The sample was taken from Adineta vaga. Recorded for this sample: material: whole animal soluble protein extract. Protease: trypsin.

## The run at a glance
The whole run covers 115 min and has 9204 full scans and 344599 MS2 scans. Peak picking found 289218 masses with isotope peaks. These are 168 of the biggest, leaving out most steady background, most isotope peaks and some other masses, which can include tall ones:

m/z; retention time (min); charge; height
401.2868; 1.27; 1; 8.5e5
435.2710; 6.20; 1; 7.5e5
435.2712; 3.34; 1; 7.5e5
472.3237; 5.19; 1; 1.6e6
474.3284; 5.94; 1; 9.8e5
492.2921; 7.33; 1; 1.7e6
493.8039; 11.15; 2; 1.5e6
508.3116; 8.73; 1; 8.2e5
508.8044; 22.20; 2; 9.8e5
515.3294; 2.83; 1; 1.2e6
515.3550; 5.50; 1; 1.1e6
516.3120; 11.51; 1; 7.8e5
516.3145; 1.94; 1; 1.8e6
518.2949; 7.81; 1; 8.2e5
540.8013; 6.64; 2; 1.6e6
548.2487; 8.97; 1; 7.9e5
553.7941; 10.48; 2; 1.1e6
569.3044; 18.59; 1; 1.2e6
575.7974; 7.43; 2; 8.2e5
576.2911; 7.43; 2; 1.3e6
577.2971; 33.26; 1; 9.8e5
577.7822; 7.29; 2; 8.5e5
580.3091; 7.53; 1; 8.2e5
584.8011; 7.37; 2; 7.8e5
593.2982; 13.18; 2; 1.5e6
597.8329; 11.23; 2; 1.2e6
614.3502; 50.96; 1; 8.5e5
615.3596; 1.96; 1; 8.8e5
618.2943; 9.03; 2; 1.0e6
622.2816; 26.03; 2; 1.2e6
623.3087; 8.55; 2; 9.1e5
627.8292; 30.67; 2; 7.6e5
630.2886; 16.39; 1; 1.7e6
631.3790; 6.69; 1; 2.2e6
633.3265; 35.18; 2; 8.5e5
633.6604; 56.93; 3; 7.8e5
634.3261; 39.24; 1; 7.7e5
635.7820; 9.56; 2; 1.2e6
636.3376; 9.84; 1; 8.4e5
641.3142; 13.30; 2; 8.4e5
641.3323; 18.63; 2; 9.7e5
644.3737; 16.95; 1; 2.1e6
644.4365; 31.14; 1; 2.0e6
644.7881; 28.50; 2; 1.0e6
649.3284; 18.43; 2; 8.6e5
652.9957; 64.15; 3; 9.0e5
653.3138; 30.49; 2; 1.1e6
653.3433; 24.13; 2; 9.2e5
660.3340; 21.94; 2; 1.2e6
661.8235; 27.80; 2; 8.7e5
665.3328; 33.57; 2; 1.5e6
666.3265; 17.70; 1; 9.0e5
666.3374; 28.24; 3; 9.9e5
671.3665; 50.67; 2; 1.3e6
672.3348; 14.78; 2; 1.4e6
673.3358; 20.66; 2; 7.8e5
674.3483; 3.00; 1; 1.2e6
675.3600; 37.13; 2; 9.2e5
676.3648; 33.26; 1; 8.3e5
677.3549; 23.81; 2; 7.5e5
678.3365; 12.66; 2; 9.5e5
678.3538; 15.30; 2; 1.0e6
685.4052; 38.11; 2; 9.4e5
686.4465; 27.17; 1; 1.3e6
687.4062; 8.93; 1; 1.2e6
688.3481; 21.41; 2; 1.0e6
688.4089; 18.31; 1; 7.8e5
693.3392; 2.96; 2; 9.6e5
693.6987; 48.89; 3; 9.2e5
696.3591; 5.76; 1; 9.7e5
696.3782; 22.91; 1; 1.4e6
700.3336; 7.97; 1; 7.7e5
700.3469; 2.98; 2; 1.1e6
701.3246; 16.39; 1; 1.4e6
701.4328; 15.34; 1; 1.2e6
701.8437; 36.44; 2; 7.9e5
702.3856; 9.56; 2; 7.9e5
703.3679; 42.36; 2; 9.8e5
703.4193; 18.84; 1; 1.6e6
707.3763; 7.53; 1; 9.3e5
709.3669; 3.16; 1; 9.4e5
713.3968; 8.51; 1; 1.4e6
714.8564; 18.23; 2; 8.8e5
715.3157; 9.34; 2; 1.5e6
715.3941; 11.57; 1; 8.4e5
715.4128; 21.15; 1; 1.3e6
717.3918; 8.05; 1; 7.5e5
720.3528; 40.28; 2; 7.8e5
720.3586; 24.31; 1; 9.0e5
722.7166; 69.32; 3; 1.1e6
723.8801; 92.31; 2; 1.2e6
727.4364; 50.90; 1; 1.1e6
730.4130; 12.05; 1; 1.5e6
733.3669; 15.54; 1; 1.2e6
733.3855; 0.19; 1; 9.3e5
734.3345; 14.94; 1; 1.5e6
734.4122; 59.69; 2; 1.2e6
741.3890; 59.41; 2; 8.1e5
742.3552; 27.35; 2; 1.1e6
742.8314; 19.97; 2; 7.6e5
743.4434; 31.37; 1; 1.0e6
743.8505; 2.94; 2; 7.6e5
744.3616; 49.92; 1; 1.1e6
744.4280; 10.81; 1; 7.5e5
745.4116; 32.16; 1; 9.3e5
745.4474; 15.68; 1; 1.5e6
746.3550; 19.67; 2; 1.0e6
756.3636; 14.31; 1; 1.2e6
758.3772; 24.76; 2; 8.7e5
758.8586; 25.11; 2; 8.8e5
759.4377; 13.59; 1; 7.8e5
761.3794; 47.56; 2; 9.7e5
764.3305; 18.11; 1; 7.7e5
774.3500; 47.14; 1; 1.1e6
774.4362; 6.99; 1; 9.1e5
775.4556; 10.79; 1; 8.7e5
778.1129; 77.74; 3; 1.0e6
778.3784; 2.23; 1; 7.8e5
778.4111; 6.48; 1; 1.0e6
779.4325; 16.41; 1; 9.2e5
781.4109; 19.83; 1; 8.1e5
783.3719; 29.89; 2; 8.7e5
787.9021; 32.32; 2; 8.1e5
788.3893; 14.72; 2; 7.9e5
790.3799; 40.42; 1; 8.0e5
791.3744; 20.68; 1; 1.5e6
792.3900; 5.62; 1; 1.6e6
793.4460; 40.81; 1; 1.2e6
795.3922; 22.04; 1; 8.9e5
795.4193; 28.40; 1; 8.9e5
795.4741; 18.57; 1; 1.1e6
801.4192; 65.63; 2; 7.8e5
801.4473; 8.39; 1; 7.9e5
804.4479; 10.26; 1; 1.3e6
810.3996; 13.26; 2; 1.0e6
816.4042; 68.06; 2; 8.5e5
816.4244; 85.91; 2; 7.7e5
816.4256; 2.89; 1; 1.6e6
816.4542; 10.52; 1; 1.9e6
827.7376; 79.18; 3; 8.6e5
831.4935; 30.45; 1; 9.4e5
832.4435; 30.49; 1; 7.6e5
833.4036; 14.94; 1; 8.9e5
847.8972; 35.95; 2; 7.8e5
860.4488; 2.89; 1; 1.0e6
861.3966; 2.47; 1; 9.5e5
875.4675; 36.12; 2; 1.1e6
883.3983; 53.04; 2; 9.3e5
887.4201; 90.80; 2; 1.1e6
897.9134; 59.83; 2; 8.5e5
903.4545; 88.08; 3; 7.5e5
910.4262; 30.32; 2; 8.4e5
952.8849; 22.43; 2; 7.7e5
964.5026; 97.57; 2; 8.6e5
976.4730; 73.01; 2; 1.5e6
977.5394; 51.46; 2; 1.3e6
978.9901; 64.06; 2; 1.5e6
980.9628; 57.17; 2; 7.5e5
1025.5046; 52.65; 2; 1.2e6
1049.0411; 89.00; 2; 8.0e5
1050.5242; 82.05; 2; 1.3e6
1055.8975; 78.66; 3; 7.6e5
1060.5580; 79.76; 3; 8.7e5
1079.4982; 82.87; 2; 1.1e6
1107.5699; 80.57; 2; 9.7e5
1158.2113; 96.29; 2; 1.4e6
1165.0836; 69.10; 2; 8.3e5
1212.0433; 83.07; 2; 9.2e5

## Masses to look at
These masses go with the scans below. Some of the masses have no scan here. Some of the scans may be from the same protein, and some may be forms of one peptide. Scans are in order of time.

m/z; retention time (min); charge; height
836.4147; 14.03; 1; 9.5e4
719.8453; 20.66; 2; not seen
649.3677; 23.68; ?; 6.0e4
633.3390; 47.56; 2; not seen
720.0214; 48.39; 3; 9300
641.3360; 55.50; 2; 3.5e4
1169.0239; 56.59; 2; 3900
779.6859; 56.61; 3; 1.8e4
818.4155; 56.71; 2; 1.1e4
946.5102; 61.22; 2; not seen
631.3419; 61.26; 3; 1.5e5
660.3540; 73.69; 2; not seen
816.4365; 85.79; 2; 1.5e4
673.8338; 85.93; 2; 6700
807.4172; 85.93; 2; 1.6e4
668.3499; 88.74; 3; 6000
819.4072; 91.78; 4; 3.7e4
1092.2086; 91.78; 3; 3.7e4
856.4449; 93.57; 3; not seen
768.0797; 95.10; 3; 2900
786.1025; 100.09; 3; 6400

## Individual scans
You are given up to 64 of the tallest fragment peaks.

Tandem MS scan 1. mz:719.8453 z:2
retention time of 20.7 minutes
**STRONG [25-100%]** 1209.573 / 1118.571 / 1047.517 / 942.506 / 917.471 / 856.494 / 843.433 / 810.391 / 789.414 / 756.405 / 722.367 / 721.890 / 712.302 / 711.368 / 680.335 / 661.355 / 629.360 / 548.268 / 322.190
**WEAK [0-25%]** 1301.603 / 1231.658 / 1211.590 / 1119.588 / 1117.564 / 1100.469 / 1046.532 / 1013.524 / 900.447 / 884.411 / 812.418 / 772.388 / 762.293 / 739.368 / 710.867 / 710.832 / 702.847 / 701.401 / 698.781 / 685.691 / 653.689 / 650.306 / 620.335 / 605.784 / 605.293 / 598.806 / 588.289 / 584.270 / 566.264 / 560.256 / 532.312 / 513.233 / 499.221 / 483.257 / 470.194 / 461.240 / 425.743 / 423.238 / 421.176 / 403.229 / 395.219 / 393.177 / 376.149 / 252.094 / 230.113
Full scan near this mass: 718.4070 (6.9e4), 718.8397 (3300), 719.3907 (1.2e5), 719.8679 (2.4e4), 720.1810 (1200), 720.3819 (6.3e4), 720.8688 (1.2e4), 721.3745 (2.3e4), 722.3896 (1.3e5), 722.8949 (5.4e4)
Identified fragments: 461.240 (y4), 548.268 (y5), 661.355 (y6), 789.414 (y7), 917.471 (y8), 1209.573 (y10), 605.293 (y10^2), 230.113 (b2), 393.177 (b3), 772.388 (y7-17), 900.447 (y8-17), 376.149 (b3-17), 710.832 (precursor-18^2), 421.176 (internal QYE)
Putative IDs:
* TQYEQQLSEANK | very high, 99%

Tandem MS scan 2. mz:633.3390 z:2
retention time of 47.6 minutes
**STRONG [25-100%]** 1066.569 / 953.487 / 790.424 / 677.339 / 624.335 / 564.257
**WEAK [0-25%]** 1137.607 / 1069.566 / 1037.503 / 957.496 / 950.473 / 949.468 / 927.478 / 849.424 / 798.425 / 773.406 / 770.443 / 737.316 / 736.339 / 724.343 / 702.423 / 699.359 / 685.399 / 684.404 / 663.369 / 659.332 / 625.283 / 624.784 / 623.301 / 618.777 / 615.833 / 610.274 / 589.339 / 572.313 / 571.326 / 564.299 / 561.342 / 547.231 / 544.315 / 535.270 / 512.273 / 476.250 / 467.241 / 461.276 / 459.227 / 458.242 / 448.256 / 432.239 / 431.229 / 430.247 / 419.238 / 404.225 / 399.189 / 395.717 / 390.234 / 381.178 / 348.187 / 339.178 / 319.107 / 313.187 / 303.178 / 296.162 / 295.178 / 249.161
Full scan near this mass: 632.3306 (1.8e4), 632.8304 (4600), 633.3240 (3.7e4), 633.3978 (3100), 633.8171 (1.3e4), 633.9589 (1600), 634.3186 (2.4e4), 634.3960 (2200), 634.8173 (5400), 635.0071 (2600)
Identified fragments: 303.178 (y3), 404.225 (y4), 564.257 (y5), 677.339 (y6), 339.178 (y6^2), 790.424 (y7), 395.717 (y7^2), 953.487 (y8), 1066.569 (y9), 1137.607 (y10), 313.187 (b3), 476.250 (b4), 589.339 (b5), 702.423 (b6), 547.231 (y5-17), 659.332 (y6-18), 773.406 (y7-17), 295.178 (b3-18), 296.162 (b3-17), 458.242 (b4-18), 459.227 (b4-17), 571.326 (b5-18), 572.313 (b5-17), 684.404 (b6-18), 685.399 (b6-17), 448.256 (a4), 561.342 (a5), 624.335 (precursor-18^2), 319.107 (internal C[+57.0215]TG), 461.276 (internal ALYL)
Putative IDs:
* QALYLIC[+57.0215]TGAR | low, 50%
* QALYLLC[+57.0215]TGAR | low, 50%
Mass alone cannot separate the I and L versions.

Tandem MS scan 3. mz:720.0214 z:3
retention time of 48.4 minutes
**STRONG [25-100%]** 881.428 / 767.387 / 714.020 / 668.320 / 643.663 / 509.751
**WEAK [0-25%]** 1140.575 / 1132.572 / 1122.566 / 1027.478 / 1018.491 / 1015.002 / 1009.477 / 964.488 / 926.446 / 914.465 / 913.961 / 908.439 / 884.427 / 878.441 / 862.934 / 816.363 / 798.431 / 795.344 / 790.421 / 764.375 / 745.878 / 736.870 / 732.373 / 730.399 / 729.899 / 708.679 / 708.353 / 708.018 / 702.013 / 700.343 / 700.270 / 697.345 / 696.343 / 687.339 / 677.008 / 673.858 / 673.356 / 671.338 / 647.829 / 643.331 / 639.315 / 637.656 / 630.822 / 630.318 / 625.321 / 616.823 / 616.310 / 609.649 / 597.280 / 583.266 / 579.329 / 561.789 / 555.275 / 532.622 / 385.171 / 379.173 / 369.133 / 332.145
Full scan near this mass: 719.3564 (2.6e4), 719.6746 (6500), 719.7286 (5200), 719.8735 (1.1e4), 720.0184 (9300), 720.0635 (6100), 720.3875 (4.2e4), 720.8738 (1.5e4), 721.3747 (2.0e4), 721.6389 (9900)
Identified fragments: 597.280 (y4), 668.320 (y5), 767.387 (y6), 881.428 (y7), 1018.491 (y8), 509.751 (y8^2), 616.823 (y10^2), 673.356 (y11^2), 729.899 (y12^2), 798.431 (y13^2), 878.441 (y14^2), 913.961 (y15^2), 964.488 (y16^2), 643.331 (y16^3), 1015.002 (y17^2), 677.008 (y17^3), 332.145 (b3), 700.270 (b6), 926.446 (b8), 1027.478 (b9), 1140.575 (b10), 639.315 (b11^2), 696.343 (b12^2), 745.878 (b13^2), 862.934 (b15^2), 385.171 (b4-18), 795.344 (b7-18), 908.439 (b8-18), 1009.477 (b9-18), 1122.566 (b10-18), 561.789 (b10-18^2), 630.318 (b11-18^2), 687.339 (b12-18^2), 736.870 (b13-18^2), 714.020 (precursor-18^3), 369.133 (internal AC[+57.0215]H), 643.663 (y16^3 M+1), 673.858 (y11^2 M+1), 914.465 (y15^2 M+1)
Putative IDs:
* ETTAC[+57.0215]HLLTIHNVAYQMR | very high, 99%

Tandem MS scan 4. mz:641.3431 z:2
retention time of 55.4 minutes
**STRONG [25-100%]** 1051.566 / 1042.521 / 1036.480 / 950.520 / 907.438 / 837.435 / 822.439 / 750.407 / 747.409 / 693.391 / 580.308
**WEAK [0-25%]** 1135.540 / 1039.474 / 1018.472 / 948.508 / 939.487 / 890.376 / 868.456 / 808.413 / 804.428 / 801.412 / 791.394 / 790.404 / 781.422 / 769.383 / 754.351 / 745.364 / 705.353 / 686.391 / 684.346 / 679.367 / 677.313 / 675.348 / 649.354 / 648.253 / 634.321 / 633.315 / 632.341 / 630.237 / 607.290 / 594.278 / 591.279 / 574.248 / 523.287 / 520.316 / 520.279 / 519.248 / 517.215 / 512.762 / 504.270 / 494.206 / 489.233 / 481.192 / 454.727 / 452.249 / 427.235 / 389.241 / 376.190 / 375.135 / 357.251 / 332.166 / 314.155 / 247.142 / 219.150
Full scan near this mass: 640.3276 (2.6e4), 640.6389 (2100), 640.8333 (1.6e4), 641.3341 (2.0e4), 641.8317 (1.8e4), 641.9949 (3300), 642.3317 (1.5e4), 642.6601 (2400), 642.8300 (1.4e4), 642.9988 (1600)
Identified fragments: 357.251 (y3), 520.316 (y4), 649.354 (y5), 750.407 (y6), 837.435 (y7), 950.520 (y8), 1051.566 (y9), 332.166 (b3), 314.155 (b3-18), 427.235 (b4-18), 907.438 (b8-18), 632.341 (precursor-18^2), 481.192 (internal STEY)
Putative IDs:
* MVTLSTEYLPK | very high, 99%

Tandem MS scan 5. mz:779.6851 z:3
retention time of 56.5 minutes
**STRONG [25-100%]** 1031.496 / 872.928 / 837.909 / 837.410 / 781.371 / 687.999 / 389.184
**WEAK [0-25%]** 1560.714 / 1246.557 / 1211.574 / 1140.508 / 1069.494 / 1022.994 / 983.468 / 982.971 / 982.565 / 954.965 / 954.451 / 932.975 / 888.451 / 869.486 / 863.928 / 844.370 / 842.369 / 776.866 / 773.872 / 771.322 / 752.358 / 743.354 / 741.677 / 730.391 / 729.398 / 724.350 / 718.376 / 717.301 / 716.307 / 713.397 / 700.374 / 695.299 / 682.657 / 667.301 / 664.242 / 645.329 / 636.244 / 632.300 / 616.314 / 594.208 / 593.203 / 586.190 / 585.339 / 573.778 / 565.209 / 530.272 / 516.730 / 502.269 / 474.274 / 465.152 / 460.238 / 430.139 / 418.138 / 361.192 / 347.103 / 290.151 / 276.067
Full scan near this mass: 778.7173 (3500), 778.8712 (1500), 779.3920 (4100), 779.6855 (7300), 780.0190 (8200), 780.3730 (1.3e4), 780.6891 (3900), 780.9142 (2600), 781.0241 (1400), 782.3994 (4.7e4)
Identified fragments: 361.192 (y2), 645.329 (y4), 888.451 (y6), 1246.557 (y10), 667.301 (y11^2), 752.358 (y13^2), 1560.714 (y14), 837.410 (y15^2), 872.928 (y16^2), 954.451 (y17^2), 982.971 (y18^2), 1031.496 (y19^2), 687.999 (y19^3), 276.067 (b2), 430.139 (b4), 593.203 (b5), 664.242 (b6), 743.354 (y13-18^2), 863.928 (y16-18^2), 1022.994 (y19-17^2), 565.209 (a5), 636.244 (a6), 389.184 (internal PGYA), 502.269 (internal PGYAI), 837.909 (y15^2 M+1), 983.468 (y18^2 M+1)
Putative IDs:
* DC[+57.0215]PGYAIGGLSGGEDKDHFWR | very high, 99%

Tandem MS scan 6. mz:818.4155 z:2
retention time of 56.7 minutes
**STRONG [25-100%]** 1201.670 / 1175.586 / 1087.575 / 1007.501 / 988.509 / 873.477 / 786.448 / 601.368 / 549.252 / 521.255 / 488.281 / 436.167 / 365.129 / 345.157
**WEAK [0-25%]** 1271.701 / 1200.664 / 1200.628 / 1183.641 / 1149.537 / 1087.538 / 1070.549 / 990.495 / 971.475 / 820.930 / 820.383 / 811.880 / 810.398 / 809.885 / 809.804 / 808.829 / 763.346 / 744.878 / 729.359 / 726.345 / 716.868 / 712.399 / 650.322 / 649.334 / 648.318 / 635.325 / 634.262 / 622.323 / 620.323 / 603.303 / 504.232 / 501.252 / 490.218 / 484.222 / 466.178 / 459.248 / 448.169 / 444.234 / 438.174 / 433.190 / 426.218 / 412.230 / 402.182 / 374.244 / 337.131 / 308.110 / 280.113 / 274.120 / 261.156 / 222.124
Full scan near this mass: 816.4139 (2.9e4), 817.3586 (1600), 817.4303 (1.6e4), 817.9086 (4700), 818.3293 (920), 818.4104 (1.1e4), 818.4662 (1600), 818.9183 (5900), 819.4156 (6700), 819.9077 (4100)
Identified fragments: 261.156 (y2), 374.244 (y3), 488.281 (y4), 601.368 (y5), 786.448 (y7), 873.477 (y8), 988.509 (y9), 1087.575 (y10), 1200.664 (y11), 1271.701 (y12), 744.878 (y14^2), 365.129 (b3), 436.167 (b4), 549.252 (b5), 648.318 (b6), 763.346 (b7), 712.399 (y6-17), 971.475 (y9-17), 1070.549 (y10-17), 1183.641 (y11-17), 337.131 (a3), 521.255 (a5), 620.323 (a6), 345.157 (internal C[+57.0215]AL), 402.182 (internal GC[+57.0215]AL), 1201.670 (y11 M+1)
Putative IDs:
* FGC[+57.0215]ALVDSGQLNLNK | very high, 99%

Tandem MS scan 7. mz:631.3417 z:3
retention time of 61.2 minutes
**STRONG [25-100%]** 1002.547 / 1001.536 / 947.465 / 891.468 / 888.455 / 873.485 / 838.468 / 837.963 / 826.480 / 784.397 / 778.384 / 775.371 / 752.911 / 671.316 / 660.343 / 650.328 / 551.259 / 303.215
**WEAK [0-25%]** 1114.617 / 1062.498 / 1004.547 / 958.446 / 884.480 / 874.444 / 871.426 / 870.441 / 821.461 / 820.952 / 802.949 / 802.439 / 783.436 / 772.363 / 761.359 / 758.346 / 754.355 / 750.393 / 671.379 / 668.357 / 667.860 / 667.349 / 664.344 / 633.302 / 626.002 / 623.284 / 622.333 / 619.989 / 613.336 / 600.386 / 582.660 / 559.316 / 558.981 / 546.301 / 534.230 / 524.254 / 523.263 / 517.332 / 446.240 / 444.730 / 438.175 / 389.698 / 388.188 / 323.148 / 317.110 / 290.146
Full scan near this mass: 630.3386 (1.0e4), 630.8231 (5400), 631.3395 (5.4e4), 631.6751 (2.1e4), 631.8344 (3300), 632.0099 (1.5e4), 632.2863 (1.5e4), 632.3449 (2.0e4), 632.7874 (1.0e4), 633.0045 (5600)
Identified fragments: nothing assigned
Putative IDs: no reliable match

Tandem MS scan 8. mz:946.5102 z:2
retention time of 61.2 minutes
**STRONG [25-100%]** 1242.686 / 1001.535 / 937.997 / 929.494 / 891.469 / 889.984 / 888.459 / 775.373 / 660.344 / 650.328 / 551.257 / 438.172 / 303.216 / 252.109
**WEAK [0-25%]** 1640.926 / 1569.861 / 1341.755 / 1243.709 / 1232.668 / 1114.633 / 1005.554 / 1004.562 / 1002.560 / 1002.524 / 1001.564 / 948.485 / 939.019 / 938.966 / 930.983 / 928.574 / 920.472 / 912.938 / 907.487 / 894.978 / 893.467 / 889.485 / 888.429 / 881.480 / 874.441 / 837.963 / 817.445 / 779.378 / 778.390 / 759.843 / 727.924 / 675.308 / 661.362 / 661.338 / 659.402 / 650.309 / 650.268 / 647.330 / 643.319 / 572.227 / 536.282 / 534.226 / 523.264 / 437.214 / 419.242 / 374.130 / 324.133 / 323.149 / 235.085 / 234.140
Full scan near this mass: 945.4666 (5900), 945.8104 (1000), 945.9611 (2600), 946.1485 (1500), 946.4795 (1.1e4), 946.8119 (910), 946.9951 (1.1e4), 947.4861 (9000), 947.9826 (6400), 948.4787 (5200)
Identified fragments: nothing assigned
Putative IDs: no confident match

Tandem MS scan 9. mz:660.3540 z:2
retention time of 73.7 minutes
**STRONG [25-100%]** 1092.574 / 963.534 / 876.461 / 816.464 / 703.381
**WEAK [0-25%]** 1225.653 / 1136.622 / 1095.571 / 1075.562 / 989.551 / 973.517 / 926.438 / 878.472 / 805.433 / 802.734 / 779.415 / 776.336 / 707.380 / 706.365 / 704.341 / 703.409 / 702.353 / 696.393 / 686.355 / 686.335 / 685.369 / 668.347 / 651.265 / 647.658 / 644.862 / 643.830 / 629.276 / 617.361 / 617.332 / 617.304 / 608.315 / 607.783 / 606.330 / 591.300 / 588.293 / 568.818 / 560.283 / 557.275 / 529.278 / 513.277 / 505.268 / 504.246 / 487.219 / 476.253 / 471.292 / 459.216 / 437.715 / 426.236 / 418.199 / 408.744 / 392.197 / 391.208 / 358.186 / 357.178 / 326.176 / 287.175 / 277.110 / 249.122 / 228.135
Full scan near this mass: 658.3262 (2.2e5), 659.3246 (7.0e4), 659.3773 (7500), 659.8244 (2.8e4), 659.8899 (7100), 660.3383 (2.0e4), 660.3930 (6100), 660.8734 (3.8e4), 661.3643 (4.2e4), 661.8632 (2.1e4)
Identified fragments: nothing assigned
Putative IDs: no reliable match

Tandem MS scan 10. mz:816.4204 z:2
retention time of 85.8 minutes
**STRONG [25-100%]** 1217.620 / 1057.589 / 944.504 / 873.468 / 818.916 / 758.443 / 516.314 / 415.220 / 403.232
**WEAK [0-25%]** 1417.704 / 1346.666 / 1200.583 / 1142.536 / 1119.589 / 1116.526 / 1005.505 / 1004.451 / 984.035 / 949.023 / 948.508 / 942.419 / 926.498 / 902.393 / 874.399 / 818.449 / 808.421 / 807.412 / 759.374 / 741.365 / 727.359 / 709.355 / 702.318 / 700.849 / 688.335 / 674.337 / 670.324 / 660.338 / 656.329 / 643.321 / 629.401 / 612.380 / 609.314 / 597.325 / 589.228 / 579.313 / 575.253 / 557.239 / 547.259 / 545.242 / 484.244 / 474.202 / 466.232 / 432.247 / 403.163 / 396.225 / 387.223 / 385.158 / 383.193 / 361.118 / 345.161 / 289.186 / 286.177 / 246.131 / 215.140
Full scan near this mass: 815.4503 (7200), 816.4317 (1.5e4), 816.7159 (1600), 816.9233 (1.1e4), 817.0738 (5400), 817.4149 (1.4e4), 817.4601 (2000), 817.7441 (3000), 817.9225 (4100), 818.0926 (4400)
Identified fragments: 289.186 (y3), 403.232 (y4), 516.314 (y5), 629.401 (y6), 758.443 (y7), 873.468 (y8), 944.504 (y9), 1057.589 (y10), 1217.620 (y11), 609.314 (y11^2), 1346.666 (y12), 1417.704 (y13), 709.355 (y13^2), 215.140 (b2), 286.177 (b3), 415.220 (b4), 575.253 (b5), 688.335 (b6), 759.374 (b7), 874.399 (b8), 1116.526 (b10), 612.380 (y6-17), 926.498 (y9-18), 1200.583 (y11-17), 700.849 (y13-17^2), 557.239 (b5-18), 670.324 (b6-18), 741.365 (b7-18), 387.223 (a4), 547.259 (a5), 660.338 (a6), 807.412 (precursor-18^2), 345.161 (internal C[+57.0215]LA), 361.118 (internal AEC[+57.0215]), 385.158 (internal EC[+57.0215]L-18), 403.163 (internal EC[+57.0215]L), 474.202 (internal IAEC[+57.0215])
Putative IDs:
* TIAEC[+57.0215]LADELINAAK | very high, 99%

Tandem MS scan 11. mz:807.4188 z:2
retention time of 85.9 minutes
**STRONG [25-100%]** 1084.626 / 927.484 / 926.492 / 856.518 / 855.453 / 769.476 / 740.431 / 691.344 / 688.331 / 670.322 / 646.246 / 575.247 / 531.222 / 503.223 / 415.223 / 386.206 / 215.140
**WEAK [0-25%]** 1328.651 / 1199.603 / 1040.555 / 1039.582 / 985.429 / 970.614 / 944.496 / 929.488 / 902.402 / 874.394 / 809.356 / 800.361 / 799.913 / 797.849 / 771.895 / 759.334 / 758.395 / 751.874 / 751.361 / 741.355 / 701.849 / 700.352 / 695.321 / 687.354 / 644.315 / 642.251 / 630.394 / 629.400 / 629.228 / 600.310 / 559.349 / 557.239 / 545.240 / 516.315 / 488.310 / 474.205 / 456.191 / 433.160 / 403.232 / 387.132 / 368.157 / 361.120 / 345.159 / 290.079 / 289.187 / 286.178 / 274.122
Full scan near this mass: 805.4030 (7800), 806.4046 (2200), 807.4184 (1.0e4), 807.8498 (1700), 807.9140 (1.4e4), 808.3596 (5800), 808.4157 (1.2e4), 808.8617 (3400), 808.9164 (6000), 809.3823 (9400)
Relative to scan 10, the neutral mass is about 18.00 Da lighter. Recurring here: that scan's b4, b5, b6, b8, y3, y4, y5 and y6. Shifted by that mass: scan 10's y7 to 740.431, y8 to 855.453, y9 to 926.492, y10 to 1039.582, y11 to 1199.603.
Identified fragments: 289.187 (y3), 403.232 (y4), 516.315 (y5), 629.400 (y6), 740.431 (y7), 855.453 (y8), 926.492 (y9), 1039.582 (y10), 1199.603 (y11), 600.310 (y11^2), 1328.651 (y12), 700.352 (y13^2), 215.140 (b2), 286.178 (b3), 415.223 (b4), 575.247 (b5), 688.331 (b6), 874.394 (b8), 985.429 (b9), 386.206 (y4-17), 691.344 (y13-18^2), 557.239 (b5-18), 670.322 (b6-18), 741.355 (b7-18), 274.122 (internal C[+57.0215]L), 290.079 (internal EC[+57.0215]), 345.159 (internal C[+57.0215]LA), 361.120 (internal AEC[+57.0215]), 474.205 (internal IAEC[+57.0215])
Putative IDs:
* TIAEC[+57.0215]LADE[-18.0106]LINAAK | high, 85%
* none of these | very low, 15%

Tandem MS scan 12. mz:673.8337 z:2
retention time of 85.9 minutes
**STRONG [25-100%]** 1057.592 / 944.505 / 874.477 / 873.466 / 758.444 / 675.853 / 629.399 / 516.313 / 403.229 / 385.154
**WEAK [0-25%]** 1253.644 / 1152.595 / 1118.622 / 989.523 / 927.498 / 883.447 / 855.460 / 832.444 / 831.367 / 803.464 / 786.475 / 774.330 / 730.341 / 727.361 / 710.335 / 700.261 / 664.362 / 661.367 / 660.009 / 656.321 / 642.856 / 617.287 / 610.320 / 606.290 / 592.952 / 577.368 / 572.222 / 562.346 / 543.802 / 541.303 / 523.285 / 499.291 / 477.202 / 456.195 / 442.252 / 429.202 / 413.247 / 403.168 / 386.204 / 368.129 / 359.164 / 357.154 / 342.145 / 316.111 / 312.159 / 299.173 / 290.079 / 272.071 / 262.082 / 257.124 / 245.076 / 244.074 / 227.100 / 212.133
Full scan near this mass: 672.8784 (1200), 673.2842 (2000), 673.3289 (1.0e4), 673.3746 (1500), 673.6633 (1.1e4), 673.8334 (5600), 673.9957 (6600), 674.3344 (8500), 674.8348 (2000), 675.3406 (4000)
Compared with scan 10, the neutral mass is about 285.17 Da lighter. Recurring here: scan 10's y4, y5, y6, y7, y8, y9 and y10. Moved by the same mass: scan 10's b5 to 290.079 (b2 here), b6 to 403.168 (b3 here), b10 to 831.367 (b7 here).
Identified fragments: 403.229 (y4), 516.313 (y5), 629.399 (y6), 758.444 (y7), 873.466 (y8), 944.505 (y9), 1057.592 (y10), 290.079 (b2), 403.168 (b3), 831.367 (b7), 386.204 (y4-17), 499.291 (y5-17), 855.460 (y8-18), 272.071 (b2-18), 385.154 (b3-18), 456.195 (b4-18), 700.261 (b6-18), 262.082 (a2), 245.076 (internal DE), 257.124 (internal NAA), 299.173 (internal INA), 429.202 (internal LADE)
Putative IDs:
* EC[+57.0215]LADELINAAK | very high, 99%

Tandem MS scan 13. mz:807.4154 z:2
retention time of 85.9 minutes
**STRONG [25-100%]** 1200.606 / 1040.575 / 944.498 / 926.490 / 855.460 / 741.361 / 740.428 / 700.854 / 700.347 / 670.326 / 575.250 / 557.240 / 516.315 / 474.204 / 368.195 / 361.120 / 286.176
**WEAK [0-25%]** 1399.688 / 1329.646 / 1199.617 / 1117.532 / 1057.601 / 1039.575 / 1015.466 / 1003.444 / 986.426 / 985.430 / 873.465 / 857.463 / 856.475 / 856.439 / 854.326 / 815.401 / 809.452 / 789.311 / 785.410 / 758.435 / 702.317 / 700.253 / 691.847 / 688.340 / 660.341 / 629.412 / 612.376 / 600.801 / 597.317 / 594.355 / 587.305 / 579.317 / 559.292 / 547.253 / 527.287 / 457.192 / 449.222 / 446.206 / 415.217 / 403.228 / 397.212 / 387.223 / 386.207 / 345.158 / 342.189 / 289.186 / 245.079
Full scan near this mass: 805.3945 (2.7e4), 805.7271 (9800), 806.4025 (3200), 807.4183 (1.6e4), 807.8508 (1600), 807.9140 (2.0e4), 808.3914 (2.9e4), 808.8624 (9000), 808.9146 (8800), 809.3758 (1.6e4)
The same neutral mass and time as scan 11, whose y5, y6, y7, y8, y9, y10, y11 and y13^2 recur. So this is probably the same peptide, though this scan can't settle it alone.
Identified fragments: nothing assigned
Putative IDs: none found

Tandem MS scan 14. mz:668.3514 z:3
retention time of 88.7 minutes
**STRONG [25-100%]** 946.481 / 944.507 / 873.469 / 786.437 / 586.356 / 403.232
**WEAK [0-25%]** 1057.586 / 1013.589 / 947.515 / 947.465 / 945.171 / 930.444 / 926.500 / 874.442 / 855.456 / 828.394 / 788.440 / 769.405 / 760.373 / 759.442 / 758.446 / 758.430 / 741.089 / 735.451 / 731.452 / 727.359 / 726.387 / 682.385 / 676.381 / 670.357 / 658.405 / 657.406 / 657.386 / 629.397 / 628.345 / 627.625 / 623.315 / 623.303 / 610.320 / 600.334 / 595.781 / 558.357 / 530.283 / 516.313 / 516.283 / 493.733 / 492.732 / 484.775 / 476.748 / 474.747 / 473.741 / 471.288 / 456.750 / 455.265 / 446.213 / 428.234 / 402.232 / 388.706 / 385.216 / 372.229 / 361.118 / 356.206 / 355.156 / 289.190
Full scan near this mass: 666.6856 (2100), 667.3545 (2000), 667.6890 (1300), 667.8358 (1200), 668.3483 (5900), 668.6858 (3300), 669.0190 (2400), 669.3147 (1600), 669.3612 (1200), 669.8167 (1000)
Against scan 10, this peptide measures about 371.21 Da heavier. The peaks in common include scan 10's y3, y4, y5, y6, y7, y8, y9 and y10. Shifted by that mass: that scan's b2 to 586.356 (b5 here), b3 to 657.386 (b6 here), b4 to 786.437 (b7 here), b5 to 946.481 (b8 here).
Identified fragments: 289.190 (y3), 403.232 (y4), 516.313 (y5), 629.397 (y6), 758.446 (y7), 873.469 (y8), 944.507 (y9), 1057.586 (y10), 372.229 (b3), 586.356 (b5), 657.386 (b6), 786.437 (b7), 946.481 (b8), 473.741 (b8^2), 530.283 (b9^2), 623.315 (b11^2), 855.456 (y8-18), 428.234 (y8-18^2), 926.500 (y9-18), 455.265 (b4-18), 769.405 (b7-17), 385.216 (b7-17^2), 361.118 (internal AEC[+57.0215])
Putative IDs:
* SVK[+57.0215]TIAEC[+57.0215]LADELINAAK | moderate, 65%
* [+57.0215]-SVKTIAEC[+57.0215]LADELINAAK | very low, 10%
* none of these | very low, 25%
Localization is not certain.

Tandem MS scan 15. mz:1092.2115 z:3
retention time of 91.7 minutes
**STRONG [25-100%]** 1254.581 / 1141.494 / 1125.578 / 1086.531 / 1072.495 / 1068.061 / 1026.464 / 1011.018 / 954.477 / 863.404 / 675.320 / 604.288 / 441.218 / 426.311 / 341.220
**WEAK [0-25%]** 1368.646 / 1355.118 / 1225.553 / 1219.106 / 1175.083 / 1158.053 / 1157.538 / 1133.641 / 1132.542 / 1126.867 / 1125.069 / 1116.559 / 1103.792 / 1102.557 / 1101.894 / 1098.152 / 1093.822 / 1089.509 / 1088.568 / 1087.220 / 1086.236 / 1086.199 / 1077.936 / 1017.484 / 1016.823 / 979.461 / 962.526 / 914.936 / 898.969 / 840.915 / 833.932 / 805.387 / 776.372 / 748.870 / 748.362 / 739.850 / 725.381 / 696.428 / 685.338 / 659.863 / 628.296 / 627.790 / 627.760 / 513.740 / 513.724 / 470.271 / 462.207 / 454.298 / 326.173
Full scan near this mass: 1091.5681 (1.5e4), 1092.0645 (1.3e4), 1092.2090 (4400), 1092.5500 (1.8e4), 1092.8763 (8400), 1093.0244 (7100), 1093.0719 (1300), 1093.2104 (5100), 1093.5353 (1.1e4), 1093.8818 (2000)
Identified fragments: 441.218 (y3), 604.288 (y4), 675.320 (y5), 776.372 (y6), 863.404 (y7), 1026.464 (y8), 513.740 (y8^2), 1141.494 (y9), 1254.581 (y10), 627.790 (y10^2), 748.362 (y12^2), 805.387 (y13^2), 840.915 (y14^2), 1225.553 (y21^2), 1016.823 (y26^3), 341.220 (b3), 454.298 (b4), 696.428 (b6), 962.526 (b8), 659.863 (b12^2), 954.477 (b17^2), 1011.018 (b18^2), 1125.069 (b20^2), 739.850 (y12-17^2), 1116.559 (b20-17^2), 426.311 (a4), 1086.199 (precursor-18^3), 1086.531 (precursor-17^3), 748.870 (y12^2 M+1), 1125.578 (b20^2 M+1)
Putative IDs:
* LLNILEEHGIGEEFANQLIDYSTAYEHR | very high, 99%

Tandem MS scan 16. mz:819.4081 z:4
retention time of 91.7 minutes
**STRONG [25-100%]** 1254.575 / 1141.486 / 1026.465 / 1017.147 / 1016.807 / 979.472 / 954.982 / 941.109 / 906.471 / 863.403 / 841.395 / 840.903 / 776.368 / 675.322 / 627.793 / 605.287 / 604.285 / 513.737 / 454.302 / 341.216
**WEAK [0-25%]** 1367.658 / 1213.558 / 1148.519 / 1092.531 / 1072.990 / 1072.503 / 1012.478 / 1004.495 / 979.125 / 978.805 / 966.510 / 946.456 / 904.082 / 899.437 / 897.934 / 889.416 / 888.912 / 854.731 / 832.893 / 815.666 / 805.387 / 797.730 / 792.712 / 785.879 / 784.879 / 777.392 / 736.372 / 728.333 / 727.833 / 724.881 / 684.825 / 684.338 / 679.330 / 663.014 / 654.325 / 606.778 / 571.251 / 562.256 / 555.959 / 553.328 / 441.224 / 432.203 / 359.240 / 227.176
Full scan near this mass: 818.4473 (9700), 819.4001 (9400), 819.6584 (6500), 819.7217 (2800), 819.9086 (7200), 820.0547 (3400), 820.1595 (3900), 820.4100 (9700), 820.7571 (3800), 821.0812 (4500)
The same neutral mass as scan 15, in a different charge state and at about the same time. Shared peaks include scan 15's y8, y8^2, y9, y10, y10^2, y13^2, y14^2 and y26^3.
Identified fragments: 441.224 (y3), 604.285 (y4), 675.322 (y5), 776.368 (y6), 863.403 (y7), 432.203 (y7^2), 1026.465 (y8), 513.737 (y8^2), 1141.486 (y9), 571.251 (y9^2), 1254.575 (y10), 627.793 (y10^2), 1367.658 (y11), 684.338 (y11^2), 805.387 (y13^2), 840.903 (y14^2), 941.109 (y24^3), 978.805 (y25^3), 1016.807 (y26^3), 227.176 (b2), 341.216 (b3), 454.302 (b4), 1148.519 (y20-17^2), 1017.147 (y26^3 M+1)
Putative IDs:
* LLNILEEHGIGEEFANQLIDYSTAYEHR | very high, 99%

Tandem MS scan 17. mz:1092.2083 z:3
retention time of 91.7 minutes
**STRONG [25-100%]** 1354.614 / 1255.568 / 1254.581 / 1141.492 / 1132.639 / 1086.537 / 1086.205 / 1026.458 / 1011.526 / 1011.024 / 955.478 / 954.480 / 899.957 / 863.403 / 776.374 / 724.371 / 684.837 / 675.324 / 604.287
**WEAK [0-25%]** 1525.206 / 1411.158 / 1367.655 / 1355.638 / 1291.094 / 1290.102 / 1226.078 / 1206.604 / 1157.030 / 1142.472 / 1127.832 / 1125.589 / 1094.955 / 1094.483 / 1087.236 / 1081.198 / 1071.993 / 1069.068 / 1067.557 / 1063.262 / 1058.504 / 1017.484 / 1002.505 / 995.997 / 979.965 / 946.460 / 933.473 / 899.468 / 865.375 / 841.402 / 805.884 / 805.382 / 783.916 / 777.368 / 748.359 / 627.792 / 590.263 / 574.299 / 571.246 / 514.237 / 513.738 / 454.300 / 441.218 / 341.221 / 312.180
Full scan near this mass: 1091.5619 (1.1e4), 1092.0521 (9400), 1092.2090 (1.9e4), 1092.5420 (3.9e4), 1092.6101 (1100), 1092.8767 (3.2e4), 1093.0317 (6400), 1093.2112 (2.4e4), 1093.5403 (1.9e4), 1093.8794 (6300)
Same neutral mass as scan 16, in a different charge state and at about the same time. Recurring here: that scan's y8, y8^2, y9, y9^2, y10, y10^2, y11 and y13^2.
Identified fragments: 312.180 (y2), 441.218 (y3), 604.287 (y4), 675.324 (y5), 776.374 (y6), 863.403 (y7), 1026.458 (y8), 513.738 (y8^2), 1141.492 (y9), 571.246 (y9^2), 1254.581 (y10), 627.792 (y10^2), 1367.655 (y11), 748.359 (y12^2), 805.382 (y13^2), 1071.993 (y18^2), 1157.030 (y20^2), 1290.102 (y22^2), 1354.614 (y23^2), 1411.158 (y24^2), 341.221 (b3), 454.300 (b4), 1132.639 (b10), 724.371 (b13^2), 954.480 (b17^2), 1011.024 (b18^2), 1067.557 (b19^2), 1206.604 (b21^2), 1002.505 (b18-17^2), 1086.205 (precursor-18^3), 1086.537 (precursor-17^3), 514.237 (y8^2 M+1), 805.884 (y13^2 M+1), 1011.526 (b18^2 M+1)
Putative IDs:
* LLNILEEHGIGEEFANQLIDYSTAYEHR | very high, 99%

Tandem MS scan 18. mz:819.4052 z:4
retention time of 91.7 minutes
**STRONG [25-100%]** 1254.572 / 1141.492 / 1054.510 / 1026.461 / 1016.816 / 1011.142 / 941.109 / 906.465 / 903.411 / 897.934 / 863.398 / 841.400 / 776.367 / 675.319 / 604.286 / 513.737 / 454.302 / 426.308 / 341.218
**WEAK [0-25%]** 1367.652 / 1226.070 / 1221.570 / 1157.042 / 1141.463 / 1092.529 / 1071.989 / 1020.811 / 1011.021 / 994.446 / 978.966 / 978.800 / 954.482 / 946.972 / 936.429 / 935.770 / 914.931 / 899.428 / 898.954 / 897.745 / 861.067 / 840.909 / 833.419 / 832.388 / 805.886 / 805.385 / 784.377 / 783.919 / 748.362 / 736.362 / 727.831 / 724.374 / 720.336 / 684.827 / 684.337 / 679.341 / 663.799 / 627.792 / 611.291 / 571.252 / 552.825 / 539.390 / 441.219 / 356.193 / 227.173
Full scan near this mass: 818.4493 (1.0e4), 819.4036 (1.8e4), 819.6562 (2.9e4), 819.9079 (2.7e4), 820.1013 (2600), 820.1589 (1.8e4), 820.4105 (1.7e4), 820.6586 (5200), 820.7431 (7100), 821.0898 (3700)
The same neutral mass as scan 17, in a different charge state and at about the same time. Recurring here: scan 17's y9^2, y10, y10^2, y11, y12^2, y13^2, y18^2 and y20^2.
Identified fragments: 441.219 (y3), 604.286 (y4), 675.319 (y5), 776.367 (y6), 863.398 (y7), 1026.461 (y8), 513.737 (y8^2), 1141.492 (y9), 571.252 (y9^2), 1254.572 (y10), 627.792 (y10^2), 1367.652 (y11), 684.337 (y11^2), 748.362 (y12^2), 805.385 (y13^2), 840.909 (y14^2), 978.966 (y16^2), 1071.989 (y18^2), 1157.042 (y20^2), 903.411 (y23^3), 941.109 (y24^3), 978.800 (y25^3), 1016.816 (y26^3), 1054.510 (y27^3), 227.173 (b2), 341.218 (b3), 454.302 (b4), 724.374 (b13^2), 833.419 (b15^2), 954.482 (b17^2), 1011.021 (b18^2), 832.388 (y14-17^2), 426.308 (a4), 356.193 (internal NQL), 805.886 (y13^2 M+1)
Putative IDs:
* LLNILEEHGIGEEFANQLIDYSTAYEHR | very high, 99%

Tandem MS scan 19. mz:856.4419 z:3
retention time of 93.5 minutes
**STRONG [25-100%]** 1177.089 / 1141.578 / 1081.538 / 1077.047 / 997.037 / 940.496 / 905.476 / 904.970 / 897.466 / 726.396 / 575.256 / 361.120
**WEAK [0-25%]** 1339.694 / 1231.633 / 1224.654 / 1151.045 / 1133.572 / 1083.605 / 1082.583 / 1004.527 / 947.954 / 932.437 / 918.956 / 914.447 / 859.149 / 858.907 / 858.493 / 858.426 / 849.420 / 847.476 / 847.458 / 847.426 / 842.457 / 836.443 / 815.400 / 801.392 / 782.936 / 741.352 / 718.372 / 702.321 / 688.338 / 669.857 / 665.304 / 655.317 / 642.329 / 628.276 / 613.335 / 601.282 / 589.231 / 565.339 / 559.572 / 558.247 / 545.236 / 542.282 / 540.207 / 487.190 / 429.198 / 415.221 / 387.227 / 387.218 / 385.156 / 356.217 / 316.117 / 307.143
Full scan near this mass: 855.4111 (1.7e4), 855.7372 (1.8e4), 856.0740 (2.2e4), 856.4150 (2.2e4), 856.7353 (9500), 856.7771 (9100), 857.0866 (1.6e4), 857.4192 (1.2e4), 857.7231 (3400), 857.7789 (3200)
Relative to scan 10, this peptide measures about 935.48 Da heavier. The peaks in common include scan 10's b4, b5 and b6. Moved by the same mass, divided by the ion's charge: scan 10's y3 to 1224.654 (y12 here), y11^2 to 1077.047 (y20^2 here), y13^2 to 1177.089 (y22^2 here).
Identified fragments: 565.339 (y5), 897.466 (y9), 1082.583 (y10), 1224.654 (y12), 669.857 (y13^2), 726.396 (y14^2), 782.936 (y15^2), 847.458 (y16^2), 904.970 (y17^2), 940.496 (y18^2), 997.037 (y19^2), 1077.047 (y20^2), 1141.578 (y21^2), 1177.089 (y22^2), 415.221 (b4), 575.256 (b5), 688.338 (b6), 741.352 (b7-18), 356.217 (internal ELI), 361.120 (internal AEC[+57.0215]), 429.198 (internal LADE), 905.476 (y17^2 M+1)
Putative IDs:
* TIAEC[+57.0215]LADELINAAK[+57.0215]GSSTSFAIK | moderate, 75%
* none of these | very low, 25%

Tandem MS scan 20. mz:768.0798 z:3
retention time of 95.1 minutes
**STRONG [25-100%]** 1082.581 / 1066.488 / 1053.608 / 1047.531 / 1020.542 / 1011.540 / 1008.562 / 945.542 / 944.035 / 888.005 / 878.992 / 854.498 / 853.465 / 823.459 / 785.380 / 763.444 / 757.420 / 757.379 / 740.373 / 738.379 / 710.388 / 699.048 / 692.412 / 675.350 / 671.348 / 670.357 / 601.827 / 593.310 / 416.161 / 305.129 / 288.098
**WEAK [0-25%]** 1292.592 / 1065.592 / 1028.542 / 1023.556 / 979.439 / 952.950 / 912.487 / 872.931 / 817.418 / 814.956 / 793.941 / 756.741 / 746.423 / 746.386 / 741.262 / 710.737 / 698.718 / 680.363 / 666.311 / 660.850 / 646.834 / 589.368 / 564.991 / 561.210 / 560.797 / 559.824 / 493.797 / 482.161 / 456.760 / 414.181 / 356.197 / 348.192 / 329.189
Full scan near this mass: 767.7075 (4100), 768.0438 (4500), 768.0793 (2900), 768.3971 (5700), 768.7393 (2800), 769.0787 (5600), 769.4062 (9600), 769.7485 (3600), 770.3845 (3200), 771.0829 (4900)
Identified fragments: 670.357 (y6), 785.380 (y7), 1011.540 (y9), 1082.581 (y10), 660.850 (y12^2), 823.459 (y15^2), 944.035 (y17^2), 710.388 (y19^3), 288.098 (b2), 416.161 (b3), 814.956 (y15-17^2), 878.992 (y16-17^2), 601.827 (b10-18^2)
Putative IDs:
* [+42.0106]-MNQLQVLLHTALIDSGHIEK | high, 90%

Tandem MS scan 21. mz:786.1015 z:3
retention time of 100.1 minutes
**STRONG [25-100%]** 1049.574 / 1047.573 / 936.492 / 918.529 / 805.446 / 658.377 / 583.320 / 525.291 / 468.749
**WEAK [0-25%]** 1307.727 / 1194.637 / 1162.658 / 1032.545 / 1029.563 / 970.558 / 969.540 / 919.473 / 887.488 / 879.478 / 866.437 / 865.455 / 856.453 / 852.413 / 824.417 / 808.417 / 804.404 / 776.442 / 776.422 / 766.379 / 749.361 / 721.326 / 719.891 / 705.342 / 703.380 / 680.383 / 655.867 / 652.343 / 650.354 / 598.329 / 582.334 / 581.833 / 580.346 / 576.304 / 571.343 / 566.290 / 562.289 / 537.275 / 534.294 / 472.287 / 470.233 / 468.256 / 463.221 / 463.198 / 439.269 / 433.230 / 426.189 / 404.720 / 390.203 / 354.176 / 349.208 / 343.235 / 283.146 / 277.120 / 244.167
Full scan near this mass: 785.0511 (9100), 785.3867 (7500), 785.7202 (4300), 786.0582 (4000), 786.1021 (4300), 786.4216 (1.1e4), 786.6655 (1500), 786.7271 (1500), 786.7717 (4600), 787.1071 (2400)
Identified fragments: nothing assigned
Putative IDs: unidentified

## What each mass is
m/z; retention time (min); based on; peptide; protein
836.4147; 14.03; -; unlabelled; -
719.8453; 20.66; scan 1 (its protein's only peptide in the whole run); TQYEQQLSEANK; FYVE-type domain-containing protein (A0A814WBX7) (rests on one peptide)
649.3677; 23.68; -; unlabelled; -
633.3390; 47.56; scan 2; QALYLIC[+57.0215]TGAR (I or L uncertain); Small ribosomal subunit protein uS7 domain-containing protein (A0A813QFV2)
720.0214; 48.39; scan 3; ETTAC[+57.0215]HLLTIHNVAYQMR; tRNA-guanine(15) transglycosylase-like domain-containing protein (A0A814QLY5)
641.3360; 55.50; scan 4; MVTLSTEYLPK; tRNA-guanine(15) transglycosylase-like domain-containing protein (A0A814QLY5)
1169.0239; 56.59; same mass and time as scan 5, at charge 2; DC[+57.0215]PGYAIGGLSGGEDKDHFWR; tRNA-guanine(15) transglycosylase-like domain-containing protein (A0A814QLY5)
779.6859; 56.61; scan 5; DC[+57.0215]PGYAIGGLSGGEDKDHFWR; tRNA-guanine(15) transglycosylase-like domain-containing protein (A0A814QLY5)
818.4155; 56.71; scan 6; FGC[+57.0215]ALVDSGQLNLNK; tRNA-guanine(15) transglycosylase-like domain-containing protein (A0A814QLY5)
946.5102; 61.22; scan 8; unlabelled; -
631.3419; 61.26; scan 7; unlabelled; -
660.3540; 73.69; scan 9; unlabelled; -
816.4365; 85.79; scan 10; TIAEC[+57.0215]LADELINAAK; Small ribosomal subunit protein uS7 domain-containing protein (A0A813QFV2)
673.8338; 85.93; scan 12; EC[+57.0215]LADELINAAK; Small ribosomal subunit protein uS7 domain-containing protein (A0A813QFV2)
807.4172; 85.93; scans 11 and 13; TIAEC[+57.0215]LADE[-18.0106]LINAAK; Small ribosomal subunit protein uS7 domain-containing protein (A0A813QFV2)
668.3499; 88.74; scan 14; SVK[+57.0215]TIAEC[+57.0215]LADELINAAK (uncertain); Small ribosomal subunit protein uS7 domain-containing protein (A0A813QFV2), if the peptide is right
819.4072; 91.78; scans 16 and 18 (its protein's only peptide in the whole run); LLNILEEHGIGEEFANQLIDYSTAYEHR; Uncharacterized protein (A0A815WI27) (rests on one peptide)
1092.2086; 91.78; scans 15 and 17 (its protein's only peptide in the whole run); LLNILEEHGIGEEFANQLIDYSTAYEHR; Uncharacterized protein (A0A815WI27) (rests on one peptide)
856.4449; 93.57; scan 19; TIAEC[+57.0215]LADELINAAK[+57.0215]GSSTSFAIK (uncertain); Small ribosomal subunit protein uS7 domain-containing protein (A0A813QFV2), if the peptide is right
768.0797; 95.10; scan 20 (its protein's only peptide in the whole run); [+42.0106]-MNQLQVLLHTALIDSGHIEK; Profilin (A0A815C3Q5) (rests on one peptide)
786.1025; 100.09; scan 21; unlabelled; -

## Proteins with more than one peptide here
- Scans 2, 10, 11 and 12: 3 peptides of Small ribosomal subunit protein uS7 domain-containing protein (EDS130_LOCUS3077, A0A813QFV2, Adineta ricciae). These scans cover residues 150-160 and 169-183 of its 205 residues. Scans 14 and 19 may belong here too.
- Scans 3, 4, 5 and 6: 4 peptides of tRNA-guanine(15) transglycosylase-like domain-containing protein (XAT740_LOCUS19412, A0A814QLY5, Adineta ricciae). These scans cover residues 84-115, 152-166 and 201-218 of its 264 residues.